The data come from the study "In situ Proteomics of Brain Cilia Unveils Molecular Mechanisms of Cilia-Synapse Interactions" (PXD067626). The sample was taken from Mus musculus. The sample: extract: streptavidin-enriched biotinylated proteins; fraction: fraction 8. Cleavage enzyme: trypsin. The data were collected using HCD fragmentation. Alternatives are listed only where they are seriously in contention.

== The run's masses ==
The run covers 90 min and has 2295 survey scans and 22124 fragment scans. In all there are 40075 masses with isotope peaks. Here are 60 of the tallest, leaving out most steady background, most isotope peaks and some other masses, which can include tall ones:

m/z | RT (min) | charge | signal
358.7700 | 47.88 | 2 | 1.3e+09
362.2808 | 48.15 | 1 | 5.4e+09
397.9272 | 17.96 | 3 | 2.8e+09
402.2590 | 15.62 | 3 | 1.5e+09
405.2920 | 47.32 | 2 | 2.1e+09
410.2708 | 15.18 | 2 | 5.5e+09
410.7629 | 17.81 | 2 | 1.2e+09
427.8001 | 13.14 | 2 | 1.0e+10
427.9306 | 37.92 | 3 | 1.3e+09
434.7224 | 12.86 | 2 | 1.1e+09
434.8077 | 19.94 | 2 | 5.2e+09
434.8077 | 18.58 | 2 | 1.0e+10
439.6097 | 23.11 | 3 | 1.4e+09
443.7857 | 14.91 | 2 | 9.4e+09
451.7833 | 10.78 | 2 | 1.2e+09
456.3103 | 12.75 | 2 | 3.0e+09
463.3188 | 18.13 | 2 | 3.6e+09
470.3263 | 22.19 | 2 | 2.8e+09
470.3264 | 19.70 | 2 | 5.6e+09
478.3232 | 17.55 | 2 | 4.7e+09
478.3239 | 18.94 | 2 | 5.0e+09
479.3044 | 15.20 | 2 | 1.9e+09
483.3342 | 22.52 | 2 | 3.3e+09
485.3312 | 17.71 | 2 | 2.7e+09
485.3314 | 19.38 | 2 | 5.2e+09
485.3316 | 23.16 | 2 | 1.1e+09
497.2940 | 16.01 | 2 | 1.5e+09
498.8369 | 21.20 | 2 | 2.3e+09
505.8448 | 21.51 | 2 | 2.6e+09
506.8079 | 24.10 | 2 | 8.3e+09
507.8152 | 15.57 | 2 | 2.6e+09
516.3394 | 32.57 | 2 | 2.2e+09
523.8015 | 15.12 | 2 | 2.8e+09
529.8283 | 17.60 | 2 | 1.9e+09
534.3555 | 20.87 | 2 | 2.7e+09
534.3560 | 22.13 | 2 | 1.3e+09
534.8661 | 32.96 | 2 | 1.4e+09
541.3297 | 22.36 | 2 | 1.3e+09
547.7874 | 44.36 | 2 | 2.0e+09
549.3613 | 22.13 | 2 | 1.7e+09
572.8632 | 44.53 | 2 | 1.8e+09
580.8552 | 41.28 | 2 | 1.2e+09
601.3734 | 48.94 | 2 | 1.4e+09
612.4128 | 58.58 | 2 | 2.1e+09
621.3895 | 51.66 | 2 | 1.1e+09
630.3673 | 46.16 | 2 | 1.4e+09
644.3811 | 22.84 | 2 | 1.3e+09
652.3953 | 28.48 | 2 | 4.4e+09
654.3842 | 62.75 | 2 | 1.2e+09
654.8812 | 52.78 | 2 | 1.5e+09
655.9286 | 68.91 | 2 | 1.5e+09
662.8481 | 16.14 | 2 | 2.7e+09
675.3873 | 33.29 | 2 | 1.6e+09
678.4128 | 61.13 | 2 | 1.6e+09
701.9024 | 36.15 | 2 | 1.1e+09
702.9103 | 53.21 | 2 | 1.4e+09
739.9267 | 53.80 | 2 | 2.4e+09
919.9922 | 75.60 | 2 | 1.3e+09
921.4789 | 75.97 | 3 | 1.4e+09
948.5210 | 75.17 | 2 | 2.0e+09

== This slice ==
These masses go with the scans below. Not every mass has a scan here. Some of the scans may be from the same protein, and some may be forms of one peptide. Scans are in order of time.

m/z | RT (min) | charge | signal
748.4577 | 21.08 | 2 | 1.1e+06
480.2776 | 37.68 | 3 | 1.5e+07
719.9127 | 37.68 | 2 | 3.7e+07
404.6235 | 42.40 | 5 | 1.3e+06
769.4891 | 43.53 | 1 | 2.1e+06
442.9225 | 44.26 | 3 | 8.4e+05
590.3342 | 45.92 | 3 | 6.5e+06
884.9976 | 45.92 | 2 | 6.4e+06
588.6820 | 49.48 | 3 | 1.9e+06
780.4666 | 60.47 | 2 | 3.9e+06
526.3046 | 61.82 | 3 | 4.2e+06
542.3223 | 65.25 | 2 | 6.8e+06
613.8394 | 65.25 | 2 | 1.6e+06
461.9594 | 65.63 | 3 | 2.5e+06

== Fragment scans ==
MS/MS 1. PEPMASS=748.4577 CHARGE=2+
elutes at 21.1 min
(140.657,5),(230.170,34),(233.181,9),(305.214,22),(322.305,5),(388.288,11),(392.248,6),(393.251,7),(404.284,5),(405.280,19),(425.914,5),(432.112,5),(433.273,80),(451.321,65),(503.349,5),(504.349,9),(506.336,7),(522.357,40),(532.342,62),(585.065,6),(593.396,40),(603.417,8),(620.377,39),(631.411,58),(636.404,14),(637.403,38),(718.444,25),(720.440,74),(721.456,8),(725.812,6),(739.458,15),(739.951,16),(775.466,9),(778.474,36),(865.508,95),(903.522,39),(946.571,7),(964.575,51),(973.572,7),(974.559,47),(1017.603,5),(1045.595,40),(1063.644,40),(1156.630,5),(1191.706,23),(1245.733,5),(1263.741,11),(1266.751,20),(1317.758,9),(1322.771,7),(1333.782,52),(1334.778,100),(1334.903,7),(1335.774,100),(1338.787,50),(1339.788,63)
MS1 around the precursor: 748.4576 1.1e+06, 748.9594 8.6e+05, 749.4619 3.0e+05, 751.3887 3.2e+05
Assignments: 305.214 = whole tag | 405.280 = a(1) | 433.273 = b(1) | 451.321 = y(1) | 504.349 = a(2) | 522.357 = y(2) | 532.342 = b(2) | 593.396 = y(3) | 603.417 = a(3) | 631.411 = b(3) | 718.444 = b(4) | 721.456 = y(4) | 739.458 = p-H2O++ | 739.951 = p-NH3++ | 775.466 = b(5) | 778.474 = y(5) | 865.508 = y(6) | 903.522 = b(6) | 946.571 = y(7)-H2O | 964.575 = y(7) | 974.559 = b(7) | 1017.603 = a(8) | 1045.595 = b(8) | 1063.644 = y(8)
Likeliest peptide: (+304.21)-QVVSGQAAK(+304.21)
Conf.: almost certain
Alternative assignments: none

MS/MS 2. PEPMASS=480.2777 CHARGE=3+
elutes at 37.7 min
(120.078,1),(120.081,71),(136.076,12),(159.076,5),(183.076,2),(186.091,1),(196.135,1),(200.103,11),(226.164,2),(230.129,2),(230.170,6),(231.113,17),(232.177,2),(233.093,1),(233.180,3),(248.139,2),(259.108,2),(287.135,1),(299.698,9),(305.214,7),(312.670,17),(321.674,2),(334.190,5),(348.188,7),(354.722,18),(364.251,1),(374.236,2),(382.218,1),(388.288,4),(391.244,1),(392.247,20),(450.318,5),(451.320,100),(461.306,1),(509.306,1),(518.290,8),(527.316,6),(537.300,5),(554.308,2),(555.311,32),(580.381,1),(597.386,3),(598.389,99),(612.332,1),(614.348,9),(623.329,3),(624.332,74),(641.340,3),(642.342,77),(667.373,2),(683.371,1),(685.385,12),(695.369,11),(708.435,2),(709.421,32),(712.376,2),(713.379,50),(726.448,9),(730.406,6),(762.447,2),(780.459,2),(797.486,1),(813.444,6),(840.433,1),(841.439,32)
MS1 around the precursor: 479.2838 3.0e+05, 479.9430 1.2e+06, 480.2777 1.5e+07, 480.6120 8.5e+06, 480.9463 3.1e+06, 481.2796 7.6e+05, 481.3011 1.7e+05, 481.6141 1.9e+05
Assignments: 120.081 = imm F | 136.076 = imm Y | 159.076 = internal SA | 200.103 = internal AQ | 226.164 = y(1)++ | 287.135 = internal SAQ | 299.698 = y(2)++ | 305.214 = whole tag | 364.251 = a(1) | 392.247 = b(1) | 451.320 = y(1) | 527.316 = a(2) | 537.300 = b(2)-H2O | 555.311 = b(2) | 580.381 = y(2)-H2O | 598.389 = y(2) | 614.348 = a(3) | 624.332 = b(3)-H2O | 642.342 = b(3) | 685.385 = a(4) | 695.369 = b(4)-H2O | 708.435 = y(3)-H2O | 709.421 = y(3)-NH3 | 713.379 = b(4) | 726.448 = y(3) | 780.459 = y(4)-NH3 | 797.486 = y(4) | 813.444 = a(5) | 841.439 = b(5)
Likeliest peptide: (+304.21)-SYSAQFK(+304.21)
Conf.: almost certain
Alternative assignments: none

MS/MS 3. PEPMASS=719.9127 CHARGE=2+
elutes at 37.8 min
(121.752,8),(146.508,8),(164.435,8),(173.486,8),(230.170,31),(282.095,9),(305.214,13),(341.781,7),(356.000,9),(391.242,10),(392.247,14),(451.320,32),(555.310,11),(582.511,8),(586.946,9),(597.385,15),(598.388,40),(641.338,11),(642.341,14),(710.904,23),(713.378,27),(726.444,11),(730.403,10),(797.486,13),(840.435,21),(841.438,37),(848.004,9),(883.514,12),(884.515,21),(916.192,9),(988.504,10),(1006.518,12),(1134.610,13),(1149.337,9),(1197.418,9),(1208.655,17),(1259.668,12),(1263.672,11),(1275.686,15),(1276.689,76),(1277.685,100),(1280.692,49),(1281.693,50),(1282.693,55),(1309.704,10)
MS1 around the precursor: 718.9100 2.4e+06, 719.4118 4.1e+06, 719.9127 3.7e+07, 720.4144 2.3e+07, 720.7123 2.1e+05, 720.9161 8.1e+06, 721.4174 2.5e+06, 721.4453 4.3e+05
Same neutral mass as scan 2, in a different charge state and at about the same time. Recurring here: that scan's b(2), b(3), b(4), b(5), y(1), y(2), y(3) and y(4).
Assignments: 305.214 = whole tag | 392.247 = b(1) | 451.320 = y(1) | 555.310 = b(2) | 598.388 = y(2) | 642.341 = b(3) | 710.904 = p-H2O++ | 713.378 = b(4) | 726.444 = y(3) | 797.486 = y(4) | 841.438 = b(5) | 884.515 = y(5) | 988.504 = b(6)
Likeliest peptide: (+304.21)-SYSAQFK(+304.21)
Conf.: almost certain
Alternative assignments: none

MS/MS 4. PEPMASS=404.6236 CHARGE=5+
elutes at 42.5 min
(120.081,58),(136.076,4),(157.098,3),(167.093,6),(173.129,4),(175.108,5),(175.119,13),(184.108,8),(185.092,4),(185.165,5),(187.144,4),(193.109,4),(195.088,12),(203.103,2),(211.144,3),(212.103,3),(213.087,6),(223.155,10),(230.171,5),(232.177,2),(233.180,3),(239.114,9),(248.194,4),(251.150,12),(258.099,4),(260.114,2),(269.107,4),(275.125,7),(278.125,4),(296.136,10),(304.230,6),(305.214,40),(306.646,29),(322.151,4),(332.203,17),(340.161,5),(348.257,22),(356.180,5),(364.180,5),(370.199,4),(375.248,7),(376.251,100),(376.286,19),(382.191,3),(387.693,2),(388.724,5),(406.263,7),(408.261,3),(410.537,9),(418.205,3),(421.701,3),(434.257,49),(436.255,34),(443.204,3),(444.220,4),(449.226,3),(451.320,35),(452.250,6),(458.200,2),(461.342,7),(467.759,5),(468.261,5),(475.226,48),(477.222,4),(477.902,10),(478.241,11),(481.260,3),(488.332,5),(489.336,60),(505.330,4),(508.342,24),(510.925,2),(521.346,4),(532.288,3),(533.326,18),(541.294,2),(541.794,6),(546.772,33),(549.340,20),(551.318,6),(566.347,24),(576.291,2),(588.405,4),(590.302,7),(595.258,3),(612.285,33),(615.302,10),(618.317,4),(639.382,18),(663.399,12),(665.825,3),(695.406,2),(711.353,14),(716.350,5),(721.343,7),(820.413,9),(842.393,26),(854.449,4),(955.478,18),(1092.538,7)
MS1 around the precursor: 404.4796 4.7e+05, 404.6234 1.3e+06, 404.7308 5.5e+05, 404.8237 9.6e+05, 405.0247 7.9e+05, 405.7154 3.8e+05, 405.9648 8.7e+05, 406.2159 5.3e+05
Assignments: 167.093 = internal HG-CO | 175.108 = internal TT-CO | 175.119 = y(1) | 185.092 = internal TT-H2O | 195.088 = internal HG | 203.103 = internal TT | 223.155 = internal HL-CO | 239.114 = internal TH | 251.150 = internal HL | 275.125 = internal HH | 305.214 = whole tag | 306.646 = y(5)++ | 322.151 = internal TTH-H2O | 340.161 = internal TTH | 348.257 = a(1) | 356.180 = y(6)++ | 376.251 = b(1) | 382.191 = internal HLM | 410.537 = y(10)+++ | 418.205 = y(3) | 421.701 = y(7)++ | 444.220 = y(11)+++ | 458.200 = y(4)-NH3 | 461.342 = a(2) | 475.226 = y(4) | 477.222 = internal TTHH | 477.902 = y(12)+++ | 478.241 = y(8)++ | 481.260 = internal HLMV | 489.336 = b(2) | 510.925 = y(13)+++ | 546.772 = y(9)++ | 588.405 = b(3) | 595.258 = y(5)-NH3 | 612.285 = y(5) | 615.302 = y(10)++ | 665.825 = y(11)++ | 695.406 = b(10)-H2O++ | 711.353 = y(6) | 716.350 = y(12)++ | 842.393 = y(7) | 955.478 = y(8) | 1092.538 = y(9)
Likeliest peptide: (+304.21)-ALVTTHHLMVHGNER
Conf.: almost certain
Alternative assignments: none

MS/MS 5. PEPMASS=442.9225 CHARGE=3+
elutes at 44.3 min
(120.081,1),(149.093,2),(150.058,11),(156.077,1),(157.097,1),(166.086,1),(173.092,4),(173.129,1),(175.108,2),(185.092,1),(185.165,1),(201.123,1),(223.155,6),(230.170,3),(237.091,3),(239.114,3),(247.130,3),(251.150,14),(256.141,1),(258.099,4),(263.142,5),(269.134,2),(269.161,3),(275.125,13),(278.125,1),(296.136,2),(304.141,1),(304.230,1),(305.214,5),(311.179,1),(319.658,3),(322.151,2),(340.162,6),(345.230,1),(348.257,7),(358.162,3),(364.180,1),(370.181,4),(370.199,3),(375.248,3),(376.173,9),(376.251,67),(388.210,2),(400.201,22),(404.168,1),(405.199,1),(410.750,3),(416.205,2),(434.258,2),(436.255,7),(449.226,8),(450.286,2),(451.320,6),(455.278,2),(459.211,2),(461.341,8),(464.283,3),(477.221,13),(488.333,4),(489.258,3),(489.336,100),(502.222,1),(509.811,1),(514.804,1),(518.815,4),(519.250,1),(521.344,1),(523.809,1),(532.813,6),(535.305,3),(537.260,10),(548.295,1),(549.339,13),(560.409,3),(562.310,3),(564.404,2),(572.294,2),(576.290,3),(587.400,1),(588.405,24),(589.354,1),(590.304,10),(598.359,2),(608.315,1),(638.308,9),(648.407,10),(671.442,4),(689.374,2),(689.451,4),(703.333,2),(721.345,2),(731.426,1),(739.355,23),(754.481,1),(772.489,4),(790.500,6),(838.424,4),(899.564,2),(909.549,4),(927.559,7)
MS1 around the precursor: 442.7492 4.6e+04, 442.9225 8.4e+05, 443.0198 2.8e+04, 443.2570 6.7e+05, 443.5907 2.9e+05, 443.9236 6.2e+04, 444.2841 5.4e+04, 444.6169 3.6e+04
Relative to scan 4, this peptide measures about 692.34 Da lighter. Shared peaks include that scan's b(1), b(2) and b(3). Moved by the same mass, divided by the ion's charge: scan 4's y(7) to 150.058 (y(1) here), y(8) to 263.142 (y(2) here), y(9) to 400.201 (y(3) here), y(10)++ to 269.134 (y(4)++ here), y(11)++ to 319.658 (y(5)++ here).
Assignments: 150.058 = y(1) | 173.129 = internal VT-CO | 201.123 = internal VT | 223.155 = internal HL-CO | 239.114 = internal TH | 247.130 = internal HH-CO | 251.150 = internal HL | 263.142 = y(2) | 269.134 = y(4)++ | 275.125 = internal HH | 305.214 = whole tag | 319.658 = y(5)++ | 322.151 = internal TTH-H2O | 340.162 = internal TTH | 348.257 = a(1) | 358.162 = internal THH-H2O | 370.181 = y(6)++ | 376.173 = internal THH | 376.251 = b(1) | 388.210 = internal HHL | 400.201 = y(3) | 455.278 = b(6)-H2O++ | 461.341 = a(2) | 464.283 = b(6)++ | 477.221 = internal TTHH | 489.258 = internal THHL | 489.336 = b(2) | 519.250 = y(4)-H2O | 523.809 = b(7)-H2O++ | 532.813 = b(7)++ | 537.260 = y(4) | 560.409 = a(3) | 588.405 = b(3) | 589.354 = b(8)++ | 638.308 = y(5) | 671.442 = b(4)-H2O | 689.451 = b(4) | 721.345 = y(6)-H2O | 739.355 = y(6) | 772.489 = b(5)-H2O | 790.500 = b(5) | 838.424 = y(7) | 899.564 = a(6) | 909.549 = b(6)-H2O | 927.559 = b(6)
Likeliest peptide: (+304.21)-ALVTTHHLM
Conf.: almost certain
Alternative assignments: none

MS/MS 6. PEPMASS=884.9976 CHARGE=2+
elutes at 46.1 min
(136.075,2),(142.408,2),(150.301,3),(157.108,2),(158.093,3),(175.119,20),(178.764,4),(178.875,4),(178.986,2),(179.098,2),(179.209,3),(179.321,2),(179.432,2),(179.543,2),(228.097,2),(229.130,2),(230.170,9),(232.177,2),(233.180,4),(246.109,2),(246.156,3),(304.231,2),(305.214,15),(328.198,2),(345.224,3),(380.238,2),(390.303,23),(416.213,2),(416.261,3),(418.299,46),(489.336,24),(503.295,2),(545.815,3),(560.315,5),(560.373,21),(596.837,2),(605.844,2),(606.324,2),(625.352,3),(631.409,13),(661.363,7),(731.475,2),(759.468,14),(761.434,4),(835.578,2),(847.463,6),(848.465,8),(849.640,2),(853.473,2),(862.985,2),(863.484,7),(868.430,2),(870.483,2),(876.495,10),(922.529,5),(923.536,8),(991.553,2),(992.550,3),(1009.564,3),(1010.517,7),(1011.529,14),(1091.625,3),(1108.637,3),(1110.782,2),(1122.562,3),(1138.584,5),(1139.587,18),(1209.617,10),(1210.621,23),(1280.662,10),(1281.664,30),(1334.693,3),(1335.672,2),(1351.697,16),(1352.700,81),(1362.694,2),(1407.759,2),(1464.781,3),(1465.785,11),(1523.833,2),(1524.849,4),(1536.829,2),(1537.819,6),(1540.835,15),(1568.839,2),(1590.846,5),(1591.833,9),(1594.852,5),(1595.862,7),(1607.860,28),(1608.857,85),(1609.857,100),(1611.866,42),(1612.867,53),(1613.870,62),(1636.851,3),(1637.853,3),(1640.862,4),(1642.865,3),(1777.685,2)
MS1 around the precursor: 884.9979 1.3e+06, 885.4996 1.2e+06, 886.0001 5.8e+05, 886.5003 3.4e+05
Assignments: 136.075 = imm Y | 157.108 = y(1)-H2O | 158.093 = y(1)-NH3 | 175.119 = y(1) | 228.097 = internal TGS-H2O | 229.130 = y(2)-NH3 | 246.109 = internal TGS | 246.156 = y(2) | 305.214 = whole tag | 328.198 = y(3)-NH3 | 345.224 = y(3) | 390.303 = a(1) | 416.261 = y(4) | 418.299 = b(1) | 489.336 = b(2) | 503.295 = y(5) | 560.315 = y(6) | 560.373 = b(3) | 631.409 = b(4) | 661.363 = y(7) | 731.475 = a(5) | 759.468 = b(5) | 847.463 = y(9) | 922.529 = b(6) | 991.553 = b(7)-H2O | 992.550 = b(7)-H2O M+1 | 1009.564 = b(7) | 1108.637 = b(8) | 1138.584 = y(11) | 1209.617 = y(12) | 1280.662 = y(13) | 1351.697 = y(14) | 1523.833 = b(13)
Likeliest peptide: (+304.21)-IAAAQYSVTGSAVAR
Conf.: almost certain
Alternative assignments: none

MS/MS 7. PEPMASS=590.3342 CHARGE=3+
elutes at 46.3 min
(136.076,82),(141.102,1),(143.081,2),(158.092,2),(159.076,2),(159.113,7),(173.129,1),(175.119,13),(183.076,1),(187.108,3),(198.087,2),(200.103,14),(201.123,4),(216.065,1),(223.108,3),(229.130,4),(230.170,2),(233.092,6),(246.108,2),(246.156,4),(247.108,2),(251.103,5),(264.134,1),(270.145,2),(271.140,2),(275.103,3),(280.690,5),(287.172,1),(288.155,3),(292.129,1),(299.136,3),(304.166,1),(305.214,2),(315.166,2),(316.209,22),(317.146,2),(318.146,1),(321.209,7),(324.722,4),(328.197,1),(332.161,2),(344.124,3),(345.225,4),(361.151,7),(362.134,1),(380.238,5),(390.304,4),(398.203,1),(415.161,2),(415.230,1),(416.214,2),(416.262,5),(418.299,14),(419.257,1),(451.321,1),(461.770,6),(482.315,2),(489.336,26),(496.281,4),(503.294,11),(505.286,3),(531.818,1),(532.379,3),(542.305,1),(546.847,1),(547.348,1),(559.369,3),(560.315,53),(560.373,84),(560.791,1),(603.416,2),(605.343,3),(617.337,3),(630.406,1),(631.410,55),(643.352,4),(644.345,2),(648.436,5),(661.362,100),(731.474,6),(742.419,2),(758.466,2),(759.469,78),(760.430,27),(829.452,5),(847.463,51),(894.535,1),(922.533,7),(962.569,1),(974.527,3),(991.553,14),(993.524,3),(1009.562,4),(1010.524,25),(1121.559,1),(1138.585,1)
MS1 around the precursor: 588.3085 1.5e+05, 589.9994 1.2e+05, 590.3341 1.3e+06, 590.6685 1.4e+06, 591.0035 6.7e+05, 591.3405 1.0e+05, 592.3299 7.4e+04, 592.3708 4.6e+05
The same neutral mass as scan 6, at another charge and at about the same time. Shared peaks include that scan's y(2), y(3), y(4), y(5), y(6), y(7), y(9) and y(11).
Assignments: 136.076 = imm Y | 143.081 = internal AA | 158.092 = y(1)-NH3 | 159.076 = internal TG | 159.113 = internal SV-CO | 173.129 = internal VT-CO | 175.119 = y(1) | 187.108 = internal SV | 200.103 = internal AQ | 201.123 = internal VT | 223.108 = internal YS-CO | 229.130 = y(2)-NH3 | 233.092 = internal YS-H2O | 246.108 = internal TGS | 246.156 = y(2) | 251.103 = internal YS | 264.134 = internal QY-CO | 270.145 = internal SVT-H2O | 271.140 = internal AAQ | 288.155 = internal SVT | 292.129 = internal QY | 305.214 = whole tag | 315.166 = internal GSAV | 317.146 = internal TGSA | 328.197 = y(3)-NH3 | 345.225 = y(3) | 390.304 = a(1) | 415.230 = y(9)-H2O++ | 416.262 = y(4) | 418.299 = b(1) | 489.336 = b(2) | 503.294 = y(5) | 532.379 = a(3) | 542.305 = y(6)-H2O | 560.315 = y(6) | 560.373 = b(3) | 560.791 = y(11)-H2O++ | 603.416 = a(4) | 631.410 = b(4) | 643.352 = y(7)-H2O | 661.362 = y(7) | 731.474 = a(5) | 742.419 = y(8)-H2O | 759.469 = b(5) | 760.430 = y(8) | 829.452 = y(9)-H2O | 847.463 = y(9) | 894.535 = a(6) | 922.533 = b(6) | 991.553 = b(7)-H2O | 1009.562 = b(7) | 1010.524 = y(10) | 1121.559 = y(11)-NH3 | 1138.585 = y(11)
Likeliest peptide: (+304.21)-IAAAQYSVTGSAVAR
Conf.: almost certain
Alternative assignments: none

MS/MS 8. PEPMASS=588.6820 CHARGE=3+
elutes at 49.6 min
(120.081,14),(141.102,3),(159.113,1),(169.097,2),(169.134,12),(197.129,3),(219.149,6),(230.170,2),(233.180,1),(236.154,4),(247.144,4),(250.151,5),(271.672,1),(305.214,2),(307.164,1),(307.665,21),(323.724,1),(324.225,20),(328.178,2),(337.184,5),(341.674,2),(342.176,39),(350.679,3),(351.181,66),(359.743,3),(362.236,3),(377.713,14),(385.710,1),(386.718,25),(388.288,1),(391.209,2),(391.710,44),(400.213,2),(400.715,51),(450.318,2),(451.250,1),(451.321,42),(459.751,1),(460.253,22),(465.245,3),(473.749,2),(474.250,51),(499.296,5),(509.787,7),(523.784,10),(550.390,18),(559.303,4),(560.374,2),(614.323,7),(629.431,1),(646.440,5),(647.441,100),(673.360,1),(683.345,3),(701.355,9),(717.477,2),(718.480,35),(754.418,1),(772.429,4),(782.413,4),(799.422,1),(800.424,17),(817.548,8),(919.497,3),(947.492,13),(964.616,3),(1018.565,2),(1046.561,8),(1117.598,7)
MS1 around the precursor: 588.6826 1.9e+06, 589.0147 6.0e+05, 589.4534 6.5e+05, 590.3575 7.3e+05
Assignments: 120.081 = imm F | 141.102 = internal AP-CO | 169.097 = internal AP | 169.134 = internal PV-CO | 197.129 = internal PV | 219.149 = internal VF-CO | 247.144 = internal VF | 250.151 = b(2)++ | 305.214 = whole tag | 307.665 = b(3)++ | 324.225 = y(3)++ | 342.176 = b(4)-H2O++ | 351.181 = b(4)++ | 359.743 = y(4)++ | 362.236 = b(1) | 391.710 = b(5)-H2O++ | 400.715 = b(5)++ | 451.321 = y(1) | 465.245 = b(6)-H2O++ | 474.250 = b(6)++ | 499.296 = b(2) | 523.784 = b(7)++ | 550.390 = y(2) | 559.303 = b(8)++ | 614.323 = b(3) | 629.431 = y(3)-H2O | 647.441 = y(3) | 673.360 = a(4) | 683.345 = b(4)-H2O | 701.355 = b(4) | 718.480 = y(4) | 772.429 = a(5) | 782.413 = b(5)-H2O | 800.424 = b(5) | 817.548 = y(5) | 919.497 = a(6) | 947.492 = b(6) | 964.616 = y(6) | 1018.565 = a(7) | 1046.561 = b(7) | 1117.598 = b(8)
Likeliest peptide: (+304.21)-GHDSVFVAPVK(+304.21)
Conf.: almost certain
Alternative assignments: none

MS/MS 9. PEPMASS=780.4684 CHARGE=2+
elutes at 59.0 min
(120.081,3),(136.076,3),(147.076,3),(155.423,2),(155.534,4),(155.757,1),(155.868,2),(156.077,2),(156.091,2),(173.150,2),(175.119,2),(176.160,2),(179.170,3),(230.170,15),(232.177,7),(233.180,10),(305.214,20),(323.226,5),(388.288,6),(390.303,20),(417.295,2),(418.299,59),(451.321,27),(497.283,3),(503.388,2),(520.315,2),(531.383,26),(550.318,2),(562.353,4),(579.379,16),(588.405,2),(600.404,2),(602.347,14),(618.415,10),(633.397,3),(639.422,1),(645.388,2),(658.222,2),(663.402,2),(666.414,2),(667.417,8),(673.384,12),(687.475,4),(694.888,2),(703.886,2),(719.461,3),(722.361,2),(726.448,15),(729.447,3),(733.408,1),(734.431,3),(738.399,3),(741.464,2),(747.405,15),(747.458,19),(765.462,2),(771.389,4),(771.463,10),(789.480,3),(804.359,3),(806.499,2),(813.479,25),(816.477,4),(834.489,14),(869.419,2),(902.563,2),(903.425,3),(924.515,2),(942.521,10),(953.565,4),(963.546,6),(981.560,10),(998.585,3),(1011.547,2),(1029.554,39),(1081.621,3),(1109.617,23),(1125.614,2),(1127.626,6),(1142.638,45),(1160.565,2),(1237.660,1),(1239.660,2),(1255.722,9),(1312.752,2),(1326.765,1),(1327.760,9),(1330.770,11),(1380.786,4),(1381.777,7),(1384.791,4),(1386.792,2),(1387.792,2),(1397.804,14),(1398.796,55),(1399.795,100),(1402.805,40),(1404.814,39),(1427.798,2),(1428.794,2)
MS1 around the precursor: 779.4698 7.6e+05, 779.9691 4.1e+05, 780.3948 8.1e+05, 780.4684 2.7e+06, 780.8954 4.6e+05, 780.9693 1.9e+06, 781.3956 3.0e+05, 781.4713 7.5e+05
Assignments: 120.081 = imm F | 305.214 = whole tag | 390.303 = a(1) | 418.299 = b(1) | 451.321 = y(1) | 503.388 = a(2) | 531.383 = b(2) | 562.353 = y(2)-NH3 | 579.379 = y(2) | 600.404 = b(3)-H2O | 618.415 = b(3) | 719.461 = a(4) | 726.448 = y(3) | 729.447 = b(4)-H2O | 747.458 = b(4) | 771.463 = p-H2O++ | 806.499 = a(5) | 813.479 = y(4) | 816.477 = b(5)-H2O | 834.489 = b(5) | 924.515 = y(5)-H2O | 942.521 = y(5) | 953.565 = a(6) | 963.546 = b(6)-H2O | 981.560 = b(6) | 1011.547 = y(6)-H2O | 1029.554 = y(6) | 1081.621 = a(7) | 1109.617 = b(7) | 1125.614 = y(7)-NH3 | 1142.638 = y(7)
Likeliest peptide: (+304.21)-IISESFQK(+304.21)
Conf.: almost certain
Alternative assignments: none

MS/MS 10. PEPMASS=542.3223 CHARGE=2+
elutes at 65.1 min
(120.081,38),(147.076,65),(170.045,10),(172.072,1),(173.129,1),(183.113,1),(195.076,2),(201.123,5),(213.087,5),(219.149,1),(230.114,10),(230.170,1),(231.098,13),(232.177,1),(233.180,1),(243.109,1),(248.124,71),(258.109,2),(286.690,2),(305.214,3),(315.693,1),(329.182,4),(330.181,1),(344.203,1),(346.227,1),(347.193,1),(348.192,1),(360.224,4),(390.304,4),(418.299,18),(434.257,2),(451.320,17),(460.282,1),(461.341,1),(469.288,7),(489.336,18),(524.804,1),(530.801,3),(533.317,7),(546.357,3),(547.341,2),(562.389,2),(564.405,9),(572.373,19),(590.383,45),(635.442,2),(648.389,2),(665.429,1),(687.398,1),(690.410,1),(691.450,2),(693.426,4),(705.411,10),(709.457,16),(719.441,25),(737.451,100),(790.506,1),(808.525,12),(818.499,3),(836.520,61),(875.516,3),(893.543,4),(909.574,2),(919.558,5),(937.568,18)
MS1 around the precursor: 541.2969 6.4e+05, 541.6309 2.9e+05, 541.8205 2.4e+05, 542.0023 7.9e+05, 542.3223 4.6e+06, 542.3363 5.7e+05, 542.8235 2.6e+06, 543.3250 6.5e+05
Assignments: 120.081 = imm F | 147.076 = y(1) | 173.129 = internal VT-CO | 183.113 = internal VT-H2O | 201.123 = internal VT | 230.114 = y(2)-H2O | 231.098 = y(2)-NH3 | 248.124 = y(2) | 305.214 = whole tag | 329.182 = y(3)-H2O | 330.181 = internal TFV-H2O | 347.193 = y(3) | 348.192 = internal TFV | 390.304 = a(1) | 418.299 = b(1) | 461.341 = a(2) | 489.336 = b(2) | 533.317 = p-H2O++ | 562.389 = a(3) | 572.373 = b(3)-H2O | 590.383 = b(3) | 709.457 = a(4) | 719.441 = b(4)-H2O | 737.451 = b(4) | 808.525 = a(5) | 836.520 = b(5) | 909.574 = a(6) | 919.558 = b(6)-H2O | 937.568 = b(6)
Likeliest peptide: (+304.21)-LATFVTQ
Conf.: almost certain
Alternative assignments: none

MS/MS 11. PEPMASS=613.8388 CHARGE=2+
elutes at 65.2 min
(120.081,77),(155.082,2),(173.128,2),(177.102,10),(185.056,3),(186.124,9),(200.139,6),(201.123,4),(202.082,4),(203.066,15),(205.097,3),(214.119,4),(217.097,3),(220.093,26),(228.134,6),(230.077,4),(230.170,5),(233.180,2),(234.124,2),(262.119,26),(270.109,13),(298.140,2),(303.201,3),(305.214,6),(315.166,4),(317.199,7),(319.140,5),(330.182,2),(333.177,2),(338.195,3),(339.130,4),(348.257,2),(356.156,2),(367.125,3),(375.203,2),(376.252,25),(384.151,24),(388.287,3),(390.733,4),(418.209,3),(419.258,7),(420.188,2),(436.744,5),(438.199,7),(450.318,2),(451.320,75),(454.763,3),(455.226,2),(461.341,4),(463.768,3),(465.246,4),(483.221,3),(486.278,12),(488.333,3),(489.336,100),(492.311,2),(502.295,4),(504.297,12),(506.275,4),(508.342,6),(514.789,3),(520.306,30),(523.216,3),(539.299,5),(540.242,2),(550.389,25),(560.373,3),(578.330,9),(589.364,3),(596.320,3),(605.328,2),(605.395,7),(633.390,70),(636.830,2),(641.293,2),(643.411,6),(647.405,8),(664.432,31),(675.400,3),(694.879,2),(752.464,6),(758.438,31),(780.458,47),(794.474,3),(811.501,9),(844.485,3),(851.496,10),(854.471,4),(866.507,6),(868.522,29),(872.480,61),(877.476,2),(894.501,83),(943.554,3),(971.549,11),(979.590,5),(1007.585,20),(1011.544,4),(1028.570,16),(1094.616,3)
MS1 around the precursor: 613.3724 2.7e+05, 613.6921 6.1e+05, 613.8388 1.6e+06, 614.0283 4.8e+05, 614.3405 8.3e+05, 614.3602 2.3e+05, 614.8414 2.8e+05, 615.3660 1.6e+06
Assignments: 120.081 = imm F | 202.082 = y(2)-H2O | 203.066 = y(2)-NH3 | 220.093 = y(2) | 305.214 = whole tag | 315.166 = y(3)-H2O | 333.177 = y(3) | 375.203 = internal LFN | 419.258 = b(1) | 492.311 = a(2) | 502.295 = b(2)-H2O | 520.306 = b(2) | 605.328 = p-NH3++ | 605.395 = a(3) | 633.390 = b(3) | 752.464 = a(4) | 780.458 = b(4) | 866.507 = a(5) | 877.476 = b(5)-NH3 | 894.501 = b(5) | 979.590 = a(6) | 1007.585 = b(6) | 1094.616 = b(7)
Likeliest peptide: (+304.21)-NTLFNLSN
Conf.: almost certain
Alternative assignments: none

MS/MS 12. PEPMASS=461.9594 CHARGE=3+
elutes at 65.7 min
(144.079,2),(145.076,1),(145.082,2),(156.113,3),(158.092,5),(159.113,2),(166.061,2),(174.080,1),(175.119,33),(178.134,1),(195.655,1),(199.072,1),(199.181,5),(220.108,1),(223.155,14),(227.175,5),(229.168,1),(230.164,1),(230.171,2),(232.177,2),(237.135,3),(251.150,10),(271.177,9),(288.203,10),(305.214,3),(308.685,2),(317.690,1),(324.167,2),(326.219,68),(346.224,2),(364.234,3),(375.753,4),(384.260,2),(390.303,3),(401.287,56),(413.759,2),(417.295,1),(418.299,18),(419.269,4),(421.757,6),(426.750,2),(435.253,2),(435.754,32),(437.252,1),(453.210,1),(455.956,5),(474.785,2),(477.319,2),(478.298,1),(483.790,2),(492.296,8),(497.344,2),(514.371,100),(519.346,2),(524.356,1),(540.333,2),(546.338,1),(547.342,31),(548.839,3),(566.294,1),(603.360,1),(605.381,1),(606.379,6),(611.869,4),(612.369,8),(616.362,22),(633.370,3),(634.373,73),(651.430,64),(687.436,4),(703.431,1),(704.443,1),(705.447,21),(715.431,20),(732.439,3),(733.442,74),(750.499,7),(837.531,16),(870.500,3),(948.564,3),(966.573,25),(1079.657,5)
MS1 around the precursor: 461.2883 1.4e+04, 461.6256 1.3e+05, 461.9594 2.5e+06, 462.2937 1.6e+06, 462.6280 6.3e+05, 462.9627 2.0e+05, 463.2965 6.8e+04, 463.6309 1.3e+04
Assignments: 158.092 = y(1)-NH3 | 175.119 = y(1) | 199.181 = internal II-CO | 223.155 = internal HI-CO | 227.175 = internal II | 237.135 = internal VH | 251.150 = internal HI | 271.177 = y(2)-NH3 | 288.203 = y(2) | 305.214 = whole tag | 324.167 = internal SVH | 326.219 = y(5)++ | 364.234 = internal HII | 375.753 = y(6)++ | 384.260 = y(3)-NH3 | 390.303 = a(1) | 401.287 = y(3) | 418.299 = b(1) | 419.269 = y(7)++ | 426.750 = b(5)-H2O++ | 435.754 = b(5)++ | 437.252 = internal SVHI | 453.210 = internal ESVH | 455.956 = p-H2O+++ | 474.785 = y(8)-H2O++ | 477.319 = internal HIIL | 483.790 = y(8)++ | 492.296 = b(6)++ | 497.344 = y(4)-NH3 | 514.371 = y(4) | 519.346 = a(2) | 547.342 = b(2) | 548.839 = b(7)++ | 605.381 = b(8)++ | 606.379 = a(3) | 616.362 = b(3)-H2O | 634.373 = b(3) | 651.430 = y(5) | 705.447 = a(4) | 715.431 = b(4)-H2O | 733.442 = b(4) | 750.499 = y(6) | 837.531 = y(7) | 870.500 = b(5) | 948.564 = y(8)-H2O | 966.573 = y(8)
Likeliest peptide: (+304.21)-LESVHIILR
Conf.: almost certain
Alternative assignments: none

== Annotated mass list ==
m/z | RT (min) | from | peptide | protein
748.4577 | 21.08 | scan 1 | (+304.21)-QVVSGQAAK(+304.21) | Map6
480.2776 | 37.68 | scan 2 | (+304.21)-SYSAQFK(+304.21) | Map6
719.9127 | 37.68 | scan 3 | (+304.21)-SYSAQFK(+304.21) | Map6
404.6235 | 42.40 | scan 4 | (+304.21)-ALVTTHHLMVHGNER | Snap91
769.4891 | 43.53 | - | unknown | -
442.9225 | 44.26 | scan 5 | (+304.21)-ALVTTHHLM | Snap91
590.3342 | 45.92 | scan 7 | (+304.21)-IAAAQYSVTGSAVAR | Snap91
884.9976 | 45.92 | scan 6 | (+304.21)-IAAAQYSVTGSAVAR | Snap91
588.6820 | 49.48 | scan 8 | (+304.21)-GHDSVFVAPVK(+304.21) | Map6
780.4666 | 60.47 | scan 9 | (+304.21)-IISESFQK(+304.21) | Cct4
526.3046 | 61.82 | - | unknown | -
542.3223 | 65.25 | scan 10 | (+304.21)-LATFVTQ | Xpo7
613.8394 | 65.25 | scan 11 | (+304.21)-NTLFNLSN | Snap91 (or a close relative)
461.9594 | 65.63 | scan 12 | (+304.21)-LESVHIILR | Xpo7

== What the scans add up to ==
- Scans 1, 2, 3 and 8: 3 peptides of Microtubule-associated protein 6 (Map6, Q7TSJ2). These scans cover residues 464-470, 530-538 and 786-796 of its 906 residues.
- Scans 4, 5, 6, 7 and 11: 4 peptides of Clathrin coat assembly protein AP180 (Snap91, Q61548). These scans cover residues 10-24, 78-92 and 101-108 of its 901 residues. 1 of the peptides could also come from a close relative.
- Scans 10 and 12: 2 peptides of Exportin-7 (Xpo7, Q9EPK7). These scans cover residues 100-106 and 418-426 of its 1087 residues.